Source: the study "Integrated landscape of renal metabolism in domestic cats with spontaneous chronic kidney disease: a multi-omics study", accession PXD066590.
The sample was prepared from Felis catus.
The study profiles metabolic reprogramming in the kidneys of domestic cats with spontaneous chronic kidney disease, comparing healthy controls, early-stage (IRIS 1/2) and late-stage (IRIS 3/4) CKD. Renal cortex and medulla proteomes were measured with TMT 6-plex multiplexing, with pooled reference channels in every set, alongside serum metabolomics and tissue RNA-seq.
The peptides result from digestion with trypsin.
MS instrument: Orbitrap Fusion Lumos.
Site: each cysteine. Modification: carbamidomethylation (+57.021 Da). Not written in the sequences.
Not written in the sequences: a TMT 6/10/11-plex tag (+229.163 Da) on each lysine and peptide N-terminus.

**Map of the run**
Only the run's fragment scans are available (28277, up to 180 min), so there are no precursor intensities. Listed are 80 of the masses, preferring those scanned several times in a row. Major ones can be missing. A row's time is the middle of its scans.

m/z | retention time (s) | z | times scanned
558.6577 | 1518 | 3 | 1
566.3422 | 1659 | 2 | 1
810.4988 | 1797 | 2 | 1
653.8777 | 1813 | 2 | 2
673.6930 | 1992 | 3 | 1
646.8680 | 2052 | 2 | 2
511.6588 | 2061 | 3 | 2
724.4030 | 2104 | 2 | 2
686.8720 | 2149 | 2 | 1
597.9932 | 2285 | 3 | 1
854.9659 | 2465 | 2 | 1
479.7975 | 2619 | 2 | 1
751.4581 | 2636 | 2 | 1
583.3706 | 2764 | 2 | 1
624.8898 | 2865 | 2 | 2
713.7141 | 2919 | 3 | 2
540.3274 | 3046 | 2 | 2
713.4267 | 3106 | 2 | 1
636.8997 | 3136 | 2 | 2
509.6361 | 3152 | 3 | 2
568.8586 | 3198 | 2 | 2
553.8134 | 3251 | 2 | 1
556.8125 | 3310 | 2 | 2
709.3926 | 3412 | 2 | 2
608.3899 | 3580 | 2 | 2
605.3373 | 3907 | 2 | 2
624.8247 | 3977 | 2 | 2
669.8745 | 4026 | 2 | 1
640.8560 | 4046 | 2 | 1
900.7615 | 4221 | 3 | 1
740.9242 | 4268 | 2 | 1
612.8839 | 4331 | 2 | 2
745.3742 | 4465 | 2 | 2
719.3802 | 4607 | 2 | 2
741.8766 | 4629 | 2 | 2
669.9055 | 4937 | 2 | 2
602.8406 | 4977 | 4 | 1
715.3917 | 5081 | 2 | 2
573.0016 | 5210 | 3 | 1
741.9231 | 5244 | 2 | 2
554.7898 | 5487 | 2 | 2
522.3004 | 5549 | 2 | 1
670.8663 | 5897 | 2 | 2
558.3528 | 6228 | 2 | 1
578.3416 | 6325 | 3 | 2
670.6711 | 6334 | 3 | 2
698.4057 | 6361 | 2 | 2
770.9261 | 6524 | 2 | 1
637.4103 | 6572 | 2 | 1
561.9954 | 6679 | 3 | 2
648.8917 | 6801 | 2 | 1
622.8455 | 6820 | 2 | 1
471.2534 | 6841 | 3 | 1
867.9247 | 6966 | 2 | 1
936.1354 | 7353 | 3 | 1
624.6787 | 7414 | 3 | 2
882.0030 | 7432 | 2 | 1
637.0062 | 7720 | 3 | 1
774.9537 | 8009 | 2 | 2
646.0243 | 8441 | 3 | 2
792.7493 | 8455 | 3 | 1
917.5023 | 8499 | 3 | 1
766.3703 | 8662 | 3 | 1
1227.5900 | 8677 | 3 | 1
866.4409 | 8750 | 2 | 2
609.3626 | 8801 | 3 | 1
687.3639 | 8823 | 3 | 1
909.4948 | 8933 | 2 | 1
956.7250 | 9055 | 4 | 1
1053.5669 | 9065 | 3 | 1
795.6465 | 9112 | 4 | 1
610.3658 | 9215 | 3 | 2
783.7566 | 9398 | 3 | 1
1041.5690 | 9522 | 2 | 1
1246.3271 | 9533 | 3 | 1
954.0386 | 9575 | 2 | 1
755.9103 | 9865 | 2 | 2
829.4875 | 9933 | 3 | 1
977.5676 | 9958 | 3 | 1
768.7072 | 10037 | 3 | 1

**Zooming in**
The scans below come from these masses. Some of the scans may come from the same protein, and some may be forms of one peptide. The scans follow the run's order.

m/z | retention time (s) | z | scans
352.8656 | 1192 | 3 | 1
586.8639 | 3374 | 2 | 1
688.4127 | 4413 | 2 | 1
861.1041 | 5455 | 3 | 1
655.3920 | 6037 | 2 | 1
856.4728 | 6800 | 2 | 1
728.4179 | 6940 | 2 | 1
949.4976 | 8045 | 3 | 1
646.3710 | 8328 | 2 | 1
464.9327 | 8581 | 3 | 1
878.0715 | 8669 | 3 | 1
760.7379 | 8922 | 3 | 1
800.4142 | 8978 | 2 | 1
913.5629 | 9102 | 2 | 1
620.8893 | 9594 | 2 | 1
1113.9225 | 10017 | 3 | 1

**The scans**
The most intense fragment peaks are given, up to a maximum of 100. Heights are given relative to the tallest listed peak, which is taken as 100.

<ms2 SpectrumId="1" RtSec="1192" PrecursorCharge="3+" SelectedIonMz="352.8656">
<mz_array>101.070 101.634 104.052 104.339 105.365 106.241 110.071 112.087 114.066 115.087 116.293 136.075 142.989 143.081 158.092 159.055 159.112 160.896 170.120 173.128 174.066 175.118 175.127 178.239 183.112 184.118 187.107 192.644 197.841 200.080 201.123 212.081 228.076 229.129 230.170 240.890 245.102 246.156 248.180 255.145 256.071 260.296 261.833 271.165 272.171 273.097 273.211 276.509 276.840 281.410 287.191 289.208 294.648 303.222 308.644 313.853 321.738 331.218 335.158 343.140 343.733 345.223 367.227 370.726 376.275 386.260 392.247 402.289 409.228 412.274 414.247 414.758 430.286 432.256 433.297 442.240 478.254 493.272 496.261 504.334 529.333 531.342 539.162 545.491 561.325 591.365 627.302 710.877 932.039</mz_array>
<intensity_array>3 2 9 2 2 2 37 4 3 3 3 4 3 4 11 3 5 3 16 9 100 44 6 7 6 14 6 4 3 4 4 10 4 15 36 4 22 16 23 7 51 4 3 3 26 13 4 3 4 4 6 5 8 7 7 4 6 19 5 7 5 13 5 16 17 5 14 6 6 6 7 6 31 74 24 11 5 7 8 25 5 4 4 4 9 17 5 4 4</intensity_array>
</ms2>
Peptide call: TVMSHPR
Certainty: 99%
Fragment assignments: {"y1": 175.118, "imm(H)": 110.071, "tag ion": 230.170, "b2": 430.286, "y2": 272.171, "b1": 331.218, "y1-17": 158.092, "imm(M)": 104.052, "b3": 561.325, "y4": 496.261, "y2-17": 255.145, "a1": 303.222, "b2-18": 412.274, "a2": 402.289, "y3": 409.228, "y5": 627.302, "y4-18": 478.254, "imm(R-17)": 112.087}

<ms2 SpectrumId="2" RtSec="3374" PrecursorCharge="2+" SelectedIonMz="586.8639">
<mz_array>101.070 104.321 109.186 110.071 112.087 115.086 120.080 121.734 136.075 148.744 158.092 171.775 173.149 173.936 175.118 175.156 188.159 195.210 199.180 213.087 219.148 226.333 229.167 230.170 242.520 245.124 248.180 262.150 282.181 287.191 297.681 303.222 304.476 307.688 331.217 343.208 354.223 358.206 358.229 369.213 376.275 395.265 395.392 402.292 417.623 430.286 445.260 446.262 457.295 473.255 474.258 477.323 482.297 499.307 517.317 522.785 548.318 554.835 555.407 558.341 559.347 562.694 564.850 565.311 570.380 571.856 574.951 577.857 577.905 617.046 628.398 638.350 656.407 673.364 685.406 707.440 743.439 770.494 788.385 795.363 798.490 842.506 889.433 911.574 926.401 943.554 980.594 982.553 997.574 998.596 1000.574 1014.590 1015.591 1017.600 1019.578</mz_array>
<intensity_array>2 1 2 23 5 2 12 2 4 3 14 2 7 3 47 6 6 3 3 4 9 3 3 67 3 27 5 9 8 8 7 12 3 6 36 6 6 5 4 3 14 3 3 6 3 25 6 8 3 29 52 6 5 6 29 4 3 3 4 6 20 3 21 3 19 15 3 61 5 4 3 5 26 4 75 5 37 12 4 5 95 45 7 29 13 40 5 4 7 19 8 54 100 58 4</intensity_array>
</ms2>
Peptide call: TVSPALISR
Certainty: 99%
Fragment assignments: {"b6": 798.490, "b5": 685.406, "tag ion": 230.170, "parent-18^2+": 577.857, "y1": 175.118, "y8": 842.506, "y7": 743.439, "b1": 331.217, "b3": 517.317, "b7": 911.574, "y2-17": 245.124, "y6": 656.407, "b2": 430.286, "b8": 998.596, "y1-17": 158.092, "a1": 303.222, "a6": 770.494, "y2": 262.150, "internal-PAL": 282.181, "b3-18": 499.307, "a2": 402.292, "y3-17": 358.206, "imm(R-17)": 112.087, "internal-PALIS": 482.297, "b8-18": 980.594, "internal-PALI": 395.265, "internal-SPAL": 369.213}

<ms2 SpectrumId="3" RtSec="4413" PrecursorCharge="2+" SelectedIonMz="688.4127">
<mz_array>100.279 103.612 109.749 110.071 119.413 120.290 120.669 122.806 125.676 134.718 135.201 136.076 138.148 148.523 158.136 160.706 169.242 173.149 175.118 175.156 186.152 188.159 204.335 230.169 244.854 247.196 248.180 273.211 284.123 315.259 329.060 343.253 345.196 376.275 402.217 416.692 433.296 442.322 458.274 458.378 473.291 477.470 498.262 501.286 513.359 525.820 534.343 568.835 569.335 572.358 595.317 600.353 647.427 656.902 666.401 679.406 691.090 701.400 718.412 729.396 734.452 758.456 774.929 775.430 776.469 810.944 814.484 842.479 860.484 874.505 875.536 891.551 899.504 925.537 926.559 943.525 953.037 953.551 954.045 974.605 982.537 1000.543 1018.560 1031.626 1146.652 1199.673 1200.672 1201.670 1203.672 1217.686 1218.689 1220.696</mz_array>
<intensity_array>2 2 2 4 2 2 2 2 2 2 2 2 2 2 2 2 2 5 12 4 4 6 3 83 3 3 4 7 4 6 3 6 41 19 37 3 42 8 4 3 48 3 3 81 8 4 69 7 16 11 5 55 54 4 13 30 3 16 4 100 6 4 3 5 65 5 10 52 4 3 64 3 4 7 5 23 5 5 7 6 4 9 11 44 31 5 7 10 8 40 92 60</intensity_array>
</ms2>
Peptide call: DGVVEITGK
Certainty: 99%
Fragment assignments: {"b5": 729.396, "tag ion": 230.169, "b3": 501.286, "y3": 534.343, "y5": 776.469, "y6": 875.536, "b4": 600.353, "y4": 647.427, "b6": 842.479, "a3": 473.291, "y8": 1031.626, "y2": 433.296, "b1": 345.196, "b2": 402.217, "parent-18^2+": 679.406, "b7": 943.525, "y1": 376.275, "a5": 701.400, "a4": 572.358, "a6": 814.484, "b8": 1000.543, "y7": 974.605, "b8-18": 982.537, "y5-18": 758.456}

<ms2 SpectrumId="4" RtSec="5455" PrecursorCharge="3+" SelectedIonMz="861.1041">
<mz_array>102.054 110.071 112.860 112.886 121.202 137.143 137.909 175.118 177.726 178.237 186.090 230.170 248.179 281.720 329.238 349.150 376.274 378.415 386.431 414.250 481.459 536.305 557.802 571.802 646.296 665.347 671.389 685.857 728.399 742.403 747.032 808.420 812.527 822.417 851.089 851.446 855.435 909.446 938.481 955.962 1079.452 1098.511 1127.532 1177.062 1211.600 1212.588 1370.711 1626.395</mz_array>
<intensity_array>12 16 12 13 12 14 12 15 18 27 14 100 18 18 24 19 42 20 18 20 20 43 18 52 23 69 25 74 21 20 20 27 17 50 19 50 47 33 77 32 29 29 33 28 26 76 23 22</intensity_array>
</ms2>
Peptide call: VLNDRGEEVELCSSVECK
Certainty: 99%
Fragment assignments: {"tag ion": 230.170, "y6": 938.481, "b10^2+": 685.857, "y3": 665.347, "b8^2+": 571.802, "b12^2+": 822.417, "y5": 851.446, "parent-17^3+": 855.435, "y2": 536.305, "y1": 376.274, "b14^2+": 909.446, "y14^2+": 955.962, "y7": 1098.511, "y8": 1211.600, "b4": 671.389, "b1": 329.238, "b10": 1370.711, "b5^2+": 414.250, "b11^2+": 742.403, "imm(E)": 102.054}

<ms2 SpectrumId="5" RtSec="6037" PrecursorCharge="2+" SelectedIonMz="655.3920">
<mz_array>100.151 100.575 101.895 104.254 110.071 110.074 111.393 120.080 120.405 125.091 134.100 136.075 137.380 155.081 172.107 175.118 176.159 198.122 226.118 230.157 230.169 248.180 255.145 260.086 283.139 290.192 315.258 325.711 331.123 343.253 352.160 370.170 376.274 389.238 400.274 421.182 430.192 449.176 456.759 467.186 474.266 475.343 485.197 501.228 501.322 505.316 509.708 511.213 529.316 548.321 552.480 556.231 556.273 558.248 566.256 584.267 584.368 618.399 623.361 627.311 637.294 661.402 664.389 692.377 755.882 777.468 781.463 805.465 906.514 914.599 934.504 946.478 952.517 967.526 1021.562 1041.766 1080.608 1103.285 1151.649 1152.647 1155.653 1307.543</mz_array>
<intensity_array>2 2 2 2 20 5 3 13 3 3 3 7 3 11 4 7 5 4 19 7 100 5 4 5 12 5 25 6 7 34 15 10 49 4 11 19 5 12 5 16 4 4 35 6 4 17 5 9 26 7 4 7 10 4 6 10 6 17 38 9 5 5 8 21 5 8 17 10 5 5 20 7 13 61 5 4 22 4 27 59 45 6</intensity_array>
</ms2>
Peptide call: IGEYLEK
Certainty: 99%
Fragment assignments: {"tag ion": 230.169, "y6": 967.526, "y1": 376.274, "b1": 343.253, "b3": 529.316, "a1": 315.258, "b4": 692.377, "b6": 934.504, "y4": 781.463, "y2": 505.316, "y3": 618.399, "b2": 400.274, "b5": 805.465, "a5": 777.468, "a4": 664.389, "imm(Y)": 136.075, "a6": 906.514, "a3": 501.322}

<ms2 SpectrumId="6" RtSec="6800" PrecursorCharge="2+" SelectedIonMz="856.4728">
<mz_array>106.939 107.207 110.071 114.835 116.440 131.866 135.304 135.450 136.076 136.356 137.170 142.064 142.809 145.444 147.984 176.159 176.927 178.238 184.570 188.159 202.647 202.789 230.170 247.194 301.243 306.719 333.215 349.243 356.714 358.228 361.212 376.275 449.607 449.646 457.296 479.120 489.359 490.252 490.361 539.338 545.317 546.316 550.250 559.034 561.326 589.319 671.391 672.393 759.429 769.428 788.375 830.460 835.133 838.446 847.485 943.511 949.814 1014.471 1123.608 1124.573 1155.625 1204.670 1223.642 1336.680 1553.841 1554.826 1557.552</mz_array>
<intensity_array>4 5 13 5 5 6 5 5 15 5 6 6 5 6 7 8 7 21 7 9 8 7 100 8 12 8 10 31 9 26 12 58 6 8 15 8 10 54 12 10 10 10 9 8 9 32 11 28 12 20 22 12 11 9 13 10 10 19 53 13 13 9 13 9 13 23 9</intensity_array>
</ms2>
Peptide call: MEVPGSITEYK
Certainty: 99%
Fragment assignments: {"tag ion": 230.170, "y1": 376.275, "b2": 490.252, "y8": 1123.608, "b3": 589.319, "y4": 769.428, "imm(Y)": 136.076, "b1": 361.212, "y2": 539.338, "b7": 943.511, "a1": 333.215, "y9-18": 1204.670, "a3": 561.326}

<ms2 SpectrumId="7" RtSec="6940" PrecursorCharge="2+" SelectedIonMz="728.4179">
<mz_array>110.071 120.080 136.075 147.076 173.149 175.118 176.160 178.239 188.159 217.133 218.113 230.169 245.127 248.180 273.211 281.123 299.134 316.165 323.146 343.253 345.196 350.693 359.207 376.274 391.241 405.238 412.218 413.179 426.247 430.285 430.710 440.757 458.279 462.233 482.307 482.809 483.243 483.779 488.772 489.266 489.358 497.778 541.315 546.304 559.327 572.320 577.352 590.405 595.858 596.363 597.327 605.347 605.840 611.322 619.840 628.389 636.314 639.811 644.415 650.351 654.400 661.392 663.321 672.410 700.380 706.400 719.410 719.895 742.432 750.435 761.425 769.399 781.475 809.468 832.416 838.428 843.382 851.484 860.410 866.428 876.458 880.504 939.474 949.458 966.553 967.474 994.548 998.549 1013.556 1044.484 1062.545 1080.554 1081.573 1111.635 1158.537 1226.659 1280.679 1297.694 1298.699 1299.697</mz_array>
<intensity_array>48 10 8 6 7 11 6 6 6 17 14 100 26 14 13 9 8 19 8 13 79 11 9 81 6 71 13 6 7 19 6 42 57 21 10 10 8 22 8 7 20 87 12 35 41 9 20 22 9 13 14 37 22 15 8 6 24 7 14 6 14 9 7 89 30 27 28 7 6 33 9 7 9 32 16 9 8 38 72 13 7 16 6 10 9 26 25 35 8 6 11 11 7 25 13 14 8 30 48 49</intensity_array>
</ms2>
Peptide call: DLFTCTIK
Certainty: 99%
Fragment assignments: {"tag ion": 230.169, "y1": 376.274, "b1": 345.196, "b2": 458.279, "y5": 851.484, "b3": 605.347, "y6": 998.549, "y4": 750.435, "parent-18^2+": 719.410, "b4": 706.400, "b6": 967.474, "y7": 1111.635, "y3": 590.405, "y2": 489.358, "a3": 577.352, "a2": 430.285, "b5": 866.428, "b7": 1080.554, "b7-18": 1062.545, "imm(F)": 120.080, "b6-18": 949.458, "a5": 838.428, "y5^2+": 426.247, "parent-17^2+": 719.895, "a6": 939.474}

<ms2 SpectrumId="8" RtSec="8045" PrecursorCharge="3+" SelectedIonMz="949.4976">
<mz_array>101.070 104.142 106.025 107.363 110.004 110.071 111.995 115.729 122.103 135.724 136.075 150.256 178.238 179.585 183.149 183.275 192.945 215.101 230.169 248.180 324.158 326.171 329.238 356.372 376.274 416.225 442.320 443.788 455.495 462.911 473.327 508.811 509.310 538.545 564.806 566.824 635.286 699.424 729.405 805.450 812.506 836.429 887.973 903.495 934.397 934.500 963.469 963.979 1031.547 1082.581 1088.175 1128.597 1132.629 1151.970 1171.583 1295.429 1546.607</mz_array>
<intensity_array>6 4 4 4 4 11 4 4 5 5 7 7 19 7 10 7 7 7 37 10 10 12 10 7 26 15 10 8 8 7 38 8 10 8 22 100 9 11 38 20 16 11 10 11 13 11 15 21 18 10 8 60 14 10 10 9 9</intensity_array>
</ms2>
Peptide call: KGLEMDPIDCTPPEYILPGSR
Certainty: 90%
Fragment assignments: {"b6^2+": 566.824, "y10": 1128.597, "b9^2+": 729.405, "tag ion": 230.169, "y10^2+": 564.806, "y7": 805.450, "y9": 1031.547, "y4": 416.225, "b6": 1132.629, "internal-DPI": 326.171, "y8": 934.500, "b5^2+": 509.310, "b4^2+": 443.788, "imm(Y)": 136.075}

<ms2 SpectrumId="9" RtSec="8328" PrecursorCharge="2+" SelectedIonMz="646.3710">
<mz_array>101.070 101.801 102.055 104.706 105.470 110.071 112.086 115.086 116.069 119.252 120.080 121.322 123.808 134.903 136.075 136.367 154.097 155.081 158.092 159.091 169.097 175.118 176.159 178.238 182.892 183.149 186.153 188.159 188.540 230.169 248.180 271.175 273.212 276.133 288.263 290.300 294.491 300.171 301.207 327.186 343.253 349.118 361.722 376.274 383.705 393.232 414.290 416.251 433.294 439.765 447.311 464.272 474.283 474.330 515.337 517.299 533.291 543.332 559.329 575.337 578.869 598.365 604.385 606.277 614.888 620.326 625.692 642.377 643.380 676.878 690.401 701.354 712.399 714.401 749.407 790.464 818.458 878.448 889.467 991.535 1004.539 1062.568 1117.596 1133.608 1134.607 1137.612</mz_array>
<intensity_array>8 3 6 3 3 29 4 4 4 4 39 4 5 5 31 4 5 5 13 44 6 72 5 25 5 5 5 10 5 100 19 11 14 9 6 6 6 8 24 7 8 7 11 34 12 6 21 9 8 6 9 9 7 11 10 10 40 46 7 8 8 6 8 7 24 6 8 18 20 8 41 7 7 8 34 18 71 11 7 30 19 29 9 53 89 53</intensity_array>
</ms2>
Peptide call: ALEFQWLR
Certainty: 99%
Fragment assignments: {"tag ion": 230.169, "y1": 175.118, "b5": 818.458, "b3": 543.332, "imm(W)": 159.091, "b4": 690.401, "imm(F)": 120.080, "y5": 749.407, "y7": 991.535, "b1": 301.207, "b2": 414.290, "b6": 1004.539, "a5": 790.464, "a1": 273.212, "y1-17": 158.092, "y2-17": 271.175, "y6": 878.448, "a3": 515.337, "imm(Q)": 101.070, "y3": 474.283, "imm(E)": 102.055, "imm(R-17)": 112.086}

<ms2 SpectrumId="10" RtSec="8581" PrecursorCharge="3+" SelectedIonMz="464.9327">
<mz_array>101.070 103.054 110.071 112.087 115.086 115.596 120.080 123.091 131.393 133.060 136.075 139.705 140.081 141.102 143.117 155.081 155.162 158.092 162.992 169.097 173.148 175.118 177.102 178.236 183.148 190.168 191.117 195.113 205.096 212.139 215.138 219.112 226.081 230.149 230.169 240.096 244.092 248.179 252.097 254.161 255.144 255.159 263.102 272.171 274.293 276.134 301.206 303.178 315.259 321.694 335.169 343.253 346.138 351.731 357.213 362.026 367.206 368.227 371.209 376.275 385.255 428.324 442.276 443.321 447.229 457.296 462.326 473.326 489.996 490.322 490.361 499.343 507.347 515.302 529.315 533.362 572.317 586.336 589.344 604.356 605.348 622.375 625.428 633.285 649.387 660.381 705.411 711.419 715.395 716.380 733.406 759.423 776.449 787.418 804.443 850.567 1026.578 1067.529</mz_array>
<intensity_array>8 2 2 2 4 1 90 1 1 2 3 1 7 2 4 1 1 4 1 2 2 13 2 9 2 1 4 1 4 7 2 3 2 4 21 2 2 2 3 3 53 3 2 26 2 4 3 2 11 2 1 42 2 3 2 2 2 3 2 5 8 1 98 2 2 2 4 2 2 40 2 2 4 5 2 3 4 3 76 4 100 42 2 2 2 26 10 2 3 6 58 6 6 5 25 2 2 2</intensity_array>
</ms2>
Peptide call: LFDQAFGLPR
Certainty: 99%
Fragment assignments: {"b3": 605.348, "y4": 442.276, "imm(F)": 120.080, "y5": 589.344, "b4": 733.406, "y2-17": 255.144, "b1": 343.253, "b2": 490.322, "y6": 660.381, "y2": 272.171, "b5": 804.443, "tag ion": 230.169, "y1": 175.118, "a1": 315.259, "a4": 705.411, "y3": 385.255, "imm(Q)": 101.070, "a5": 776.449, "b4-17": 716.380, "b5-17": 787.418, "internal-AF-28": 191.117, "internal-AFG": 276.134, "y1-17": 158.092, "y5-17": 572.317, "internal-FG": 205.096, "a2": 462.326, "y3-17": 368.227, "internal-AF": 219.112, "b4-18": 715.395, "y2-18": 254.161, "internal-FD": 263.102, "imm(R-17)": 112.087, "internal-DQ": 244.092, "internal-FG-28": 177.102}

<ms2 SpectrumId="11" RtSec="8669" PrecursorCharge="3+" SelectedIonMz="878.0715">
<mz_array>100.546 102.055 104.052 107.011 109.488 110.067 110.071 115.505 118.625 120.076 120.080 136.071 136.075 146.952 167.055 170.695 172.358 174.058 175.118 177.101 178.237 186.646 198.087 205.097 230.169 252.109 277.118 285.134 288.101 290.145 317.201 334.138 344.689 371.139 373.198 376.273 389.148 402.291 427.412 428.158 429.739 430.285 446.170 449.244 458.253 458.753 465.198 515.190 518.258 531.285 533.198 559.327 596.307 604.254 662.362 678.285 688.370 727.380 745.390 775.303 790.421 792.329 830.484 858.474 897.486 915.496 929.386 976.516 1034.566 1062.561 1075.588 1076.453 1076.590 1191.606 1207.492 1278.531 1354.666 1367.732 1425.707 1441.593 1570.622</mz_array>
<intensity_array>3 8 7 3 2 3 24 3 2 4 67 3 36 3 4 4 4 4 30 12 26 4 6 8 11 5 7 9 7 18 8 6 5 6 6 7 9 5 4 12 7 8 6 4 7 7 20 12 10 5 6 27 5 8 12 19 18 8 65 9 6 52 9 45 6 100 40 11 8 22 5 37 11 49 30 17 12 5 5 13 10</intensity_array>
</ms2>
Peptide call: SLEEGLGFEYAMFHNCVEDR
Certainty: 99%
Fragment assignments: {"b7": 915.496, "imm(F)": 120.080, "b5": 745.390, "y6": 792.329, "b9": 1191.606, "b6": 858.474, "y7": 929.386, "y8": 1076.453, "imm(Y)": 136.075, "y9": 1207.492, "y1": 175.118, "b3": 559.327, "imm(H)": 110.071, "b8": 1062.561, "y7^2+": 465.198, "y5": 678.285, "y2": 290.145, "b4": 688.370, "y10": 1278.531, "y11": 1441.593, "internal-GF-28": 177.101, "b10": 1354.666, "tag ion": 230.169, "y4": 518.258, "internal-FH": 285.134, "y6-17": 775.303, "a6": 830.484, "internal-CVE": 389.148, "b5-18": 727.380, "b1": 317.201, "y9^2+": 604.254, "imm(E)": 102.055, "internal-GF": 205.097, "a8": 1034.566, "b2": 430.285, "imm(M)": 104.052, "internal-FE": 277.118, "b7-18": 897.486, "internal-GFE": 334.138, "internal-CVE-18": 371.139, "internal-HN": 252.109, "b11": 1425.707, "a2": 402.291}

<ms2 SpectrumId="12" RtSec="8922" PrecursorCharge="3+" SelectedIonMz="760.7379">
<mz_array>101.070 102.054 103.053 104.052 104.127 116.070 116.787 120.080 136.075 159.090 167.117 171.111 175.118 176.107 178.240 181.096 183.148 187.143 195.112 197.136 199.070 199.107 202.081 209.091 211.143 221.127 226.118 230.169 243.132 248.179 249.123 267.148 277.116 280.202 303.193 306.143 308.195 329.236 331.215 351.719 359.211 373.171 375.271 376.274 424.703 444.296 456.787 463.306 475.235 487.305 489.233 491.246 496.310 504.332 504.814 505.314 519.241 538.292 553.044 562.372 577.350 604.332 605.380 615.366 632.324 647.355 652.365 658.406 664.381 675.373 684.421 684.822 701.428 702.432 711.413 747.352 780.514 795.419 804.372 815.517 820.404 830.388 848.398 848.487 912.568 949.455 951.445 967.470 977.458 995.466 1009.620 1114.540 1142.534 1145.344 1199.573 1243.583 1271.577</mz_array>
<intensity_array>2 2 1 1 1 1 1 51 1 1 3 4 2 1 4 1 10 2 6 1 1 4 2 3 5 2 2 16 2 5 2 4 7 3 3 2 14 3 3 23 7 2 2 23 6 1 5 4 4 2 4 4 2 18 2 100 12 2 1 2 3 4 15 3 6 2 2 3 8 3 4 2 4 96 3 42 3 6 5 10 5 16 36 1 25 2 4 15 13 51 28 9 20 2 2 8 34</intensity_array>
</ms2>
Peptide call: ECLDTFFEPPLPTQK
Certainty: 99%
Fragment assignments: {"y7^2+": 505.314, "y4": 702.432, "b6": 995.466, "imm(F)": 120.080, "b4": 747.352, "b5": 848.398, "b8": 1271.577, "y7": 1009.620, "y6": 912.568, "y1": 376.274, "y4^2+": 351.719, "b7": 1142.534, "y2": 504.332, "tag ion": 230.169, "b5-18": 830.388, "a6": 967.470, "y3": 605.380, "internal-PPL": 308.195, "b6-18": 977.458, "b2": 519.241, "internal-PL-28": 183.148, "y5": 815.517, "a7": 1114.540, "a8": 1243.583, "b1": 359.211, "internal-FE": 277.116, "b3": 632.324, "internal-PP": 195.112, "a5": 820.404, "y6^2+": 456.787, "internal-PL": 211.143, "internal-PT": 199.107, "y4-18": 684.421, "a3": 604.332, "internal-PT-28": 171.111, "a2": 491.246, "y3^2+": 303.193, "a1": 331.215, "internal-PP-28": 167.117, "y2-17": 487.305, "internal-TF": 249.123, "y7-18^2+": 496.310, "imm(Q)": 101.070, "internal-TF-28": 221.127, "imm(E)": 102.054, "internal-PT-18": 181.096}

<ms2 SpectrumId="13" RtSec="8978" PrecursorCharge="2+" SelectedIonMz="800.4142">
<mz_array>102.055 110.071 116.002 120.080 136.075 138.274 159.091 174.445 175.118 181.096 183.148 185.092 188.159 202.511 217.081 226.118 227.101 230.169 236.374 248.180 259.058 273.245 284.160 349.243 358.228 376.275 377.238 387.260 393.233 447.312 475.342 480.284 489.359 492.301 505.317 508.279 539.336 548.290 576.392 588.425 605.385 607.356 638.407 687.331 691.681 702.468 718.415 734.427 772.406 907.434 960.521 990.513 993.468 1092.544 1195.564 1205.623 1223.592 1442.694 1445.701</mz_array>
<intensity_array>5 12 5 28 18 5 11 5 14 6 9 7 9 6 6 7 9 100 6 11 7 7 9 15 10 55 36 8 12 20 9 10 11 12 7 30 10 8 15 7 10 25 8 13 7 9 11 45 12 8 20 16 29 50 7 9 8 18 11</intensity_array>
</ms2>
Peptide call: FMPLCDVLYGR
Certainty: 99%
Fragment assignments: {"tag ion": 230.169, "b7": 1092.544, "b1": 377.238, "b2": 508.279, "b6": 993.468, "imm(F)": 120.080, "y5": 607.356, "imm(Y)": 136.075, "a1": 349.243, "y1": 175.118, "b4": 718.415, "a2": 480.284, "b8": 1205.623, "y10": 1223.592}

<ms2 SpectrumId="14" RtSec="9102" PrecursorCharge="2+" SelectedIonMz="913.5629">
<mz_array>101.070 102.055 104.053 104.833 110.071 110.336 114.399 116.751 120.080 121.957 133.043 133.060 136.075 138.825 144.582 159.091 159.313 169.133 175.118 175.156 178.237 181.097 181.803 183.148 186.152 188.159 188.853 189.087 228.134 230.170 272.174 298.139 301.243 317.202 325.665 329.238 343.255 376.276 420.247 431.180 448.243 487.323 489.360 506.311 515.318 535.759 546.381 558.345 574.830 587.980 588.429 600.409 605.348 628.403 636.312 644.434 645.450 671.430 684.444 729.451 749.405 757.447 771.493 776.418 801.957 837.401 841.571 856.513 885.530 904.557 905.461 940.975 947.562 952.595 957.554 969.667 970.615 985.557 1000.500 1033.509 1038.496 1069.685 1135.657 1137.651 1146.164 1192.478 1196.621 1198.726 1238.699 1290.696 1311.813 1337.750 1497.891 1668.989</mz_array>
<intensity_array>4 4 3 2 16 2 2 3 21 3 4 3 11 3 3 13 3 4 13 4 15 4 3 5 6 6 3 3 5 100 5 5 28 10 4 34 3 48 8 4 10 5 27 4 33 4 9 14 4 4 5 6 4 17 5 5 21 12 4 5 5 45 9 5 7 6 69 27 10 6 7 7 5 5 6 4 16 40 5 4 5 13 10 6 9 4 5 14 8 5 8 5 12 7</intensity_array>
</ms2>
Peptide call: VWLEVEPVGVLK
Certainty: 99%
Fragment assignments: {"tag ion": 230.170, "y6": 841.571, "y1": 376.276, "b4": 757.447, "b6": 985.557, "b1": 329.238, "b2": 515.318, "a1": 301.243, "b5": 856.513, "y2": 489.360, "y4": 645.450, "b3": 628.403, "y7": 970.615, "y9": 1198.726, "imm(W)": 159.091, "y8": 1069.685, "y11": 1497.891, "b9": 1238.699, "y10": 1311.813, "parent-18^2+": 904.557, "a3": 600.409, "a2": 487.323, "y7-18": 952.595, "a4": 729.451, "y3": 588.429, "imm(E)": 102.055}

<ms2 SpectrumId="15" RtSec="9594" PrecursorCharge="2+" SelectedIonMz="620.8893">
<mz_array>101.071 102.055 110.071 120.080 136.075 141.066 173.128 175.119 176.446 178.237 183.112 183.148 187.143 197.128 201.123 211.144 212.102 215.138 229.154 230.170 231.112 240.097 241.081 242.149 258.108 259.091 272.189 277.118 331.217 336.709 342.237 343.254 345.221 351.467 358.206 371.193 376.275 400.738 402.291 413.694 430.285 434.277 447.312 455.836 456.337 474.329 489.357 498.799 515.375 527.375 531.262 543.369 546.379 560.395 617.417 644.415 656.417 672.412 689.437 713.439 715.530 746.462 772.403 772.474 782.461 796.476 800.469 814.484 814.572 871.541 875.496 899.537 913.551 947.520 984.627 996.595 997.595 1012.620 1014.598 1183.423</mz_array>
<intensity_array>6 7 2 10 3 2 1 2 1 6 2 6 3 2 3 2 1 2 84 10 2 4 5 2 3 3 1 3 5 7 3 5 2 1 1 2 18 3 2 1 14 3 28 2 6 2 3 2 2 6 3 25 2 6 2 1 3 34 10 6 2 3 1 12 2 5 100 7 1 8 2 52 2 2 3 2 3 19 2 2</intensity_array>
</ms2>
Peptide call: TVLEQVLPI
Certainty: 99%
Fragment assignments: {"b5": 800.469, "y2": 229.154, "b6": 899.537, "b4": 672.412, "b3": 543.369, "b7": 1012.620, "b2": 430.285, "a5": 772.474, "tag ion": 230.170, "a6": 871.541, "imm(E)": 102.055, "imm(Q)": 101.071, "b1": 331.217, "internal-EQ-18": 240.097, "internal-EQ": 258.108, "y3": 342.237, "a7": 984.627, "a2": 402.291, "a3": 515.375, "b5-18": 782.461, "y2-18": 211.144, "internal-LEQ": 371.193, "a4": 644.415}

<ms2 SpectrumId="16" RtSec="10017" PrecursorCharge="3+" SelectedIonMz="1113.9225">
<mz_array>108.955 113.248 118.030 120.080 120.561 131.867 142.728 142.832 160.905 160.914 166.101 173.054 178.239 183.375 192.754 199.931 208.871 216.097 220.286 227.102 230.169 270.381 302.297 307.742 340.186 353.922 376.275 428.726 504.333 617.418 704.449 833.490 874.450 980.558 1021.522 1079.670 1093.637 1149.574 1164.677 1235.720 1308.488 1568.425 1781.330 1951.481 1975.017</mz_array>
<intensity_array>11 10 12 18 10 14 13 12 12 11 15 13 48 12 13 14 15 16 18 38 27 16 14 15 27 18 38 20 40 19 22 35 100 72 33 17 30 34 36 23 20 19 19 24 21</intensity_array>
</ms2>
Peptide call: SPLMSEFQSQISSNPELAAIFESIQK
Certainty: 90%
Fragment assignments: {"b6": 874.450, "y6": 980.558, "y2": 504.333, "y1": 376.275, "internal-PE": 227.102, "y8": 1164.677, "y5": 833.490, "b8": 1149.574, "b7": 1021.522, "y7": 1093.637, "internal-PEL": 340.186, "tag ion": 230.169, "y9": 1235.720, "y4": 704.449, "y3": 617.418, "imm(F)": 120.080, "internal-QS": 216.097}

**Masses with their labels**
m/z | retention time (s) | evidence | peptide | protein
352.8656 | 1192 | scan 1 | TVMSHPR | CLUH
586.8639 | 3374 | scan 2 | TVSPALISR | CAND1
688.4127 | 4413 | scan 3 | DGVVEITGK | HSPB1
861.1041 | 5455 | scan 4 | VLNDRGEEVELCSSVECK | CLUH
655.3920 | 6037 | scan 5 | IGEYLEK | CAND1
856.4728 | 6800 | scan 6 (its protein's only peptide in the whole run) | MEVPGSITEYK | MPI (rests on one peptide)
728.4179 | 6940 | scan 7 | DLFTCTIK | CAND1
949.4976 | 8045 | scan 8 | KGLEMDPIDCTPPEYILPGSR | CLUH
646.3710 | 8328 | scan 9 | ALEFQWLR | MCAM
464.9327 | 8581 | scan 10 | LFDQAFGLPR | HSPB1
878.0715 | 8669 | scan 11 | SLEEGLGFEYAMFHNCVEDR | THEM4
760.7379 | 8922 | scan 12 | ECLDTFFEPPLPTQK | PAOX
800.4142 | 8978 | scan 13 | FMPLCDVLYGR | BST1
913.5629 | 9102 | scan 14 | VWLEVEPVGVLK | MCAM
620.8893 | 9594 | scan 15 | TVLEQVLPI | EIF4H
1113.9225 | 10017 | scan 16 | SPLMSEFQSQISSNPELAAIFESIQK | CAND1

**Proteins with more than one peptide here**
- Scans 1, 4 and 8: 3 peptides of Clustered mitochondria protein homolog (CLUH, A0ABI8AGX8). These scans cover residues 370-390, 705-711 and 730-747 of its 1506 residues.
- Scans 2, 5, 7 and 16: 4 peptides of TATA-binding protein interacting (TIP20) domain-containing protein (CAND1, A0ABI7XIP5). These scans cover residues 249-255, 374-382, 567-574 and 1192-1217 of its 1230 residues.
- Scans 3 and 10: 2 peptides of Heat shock protein beta-1 (HSPB1, M3WWP2). These scans cover residues 29-38 and 115-123 of its 205 residues.
- Scans 9 and 14: 2 peptides of Melanoma cell adhesion molecule (MCAM, A0ABI7YRR8). These scans cover residues 252-263 and 372-379 of its 685 residues.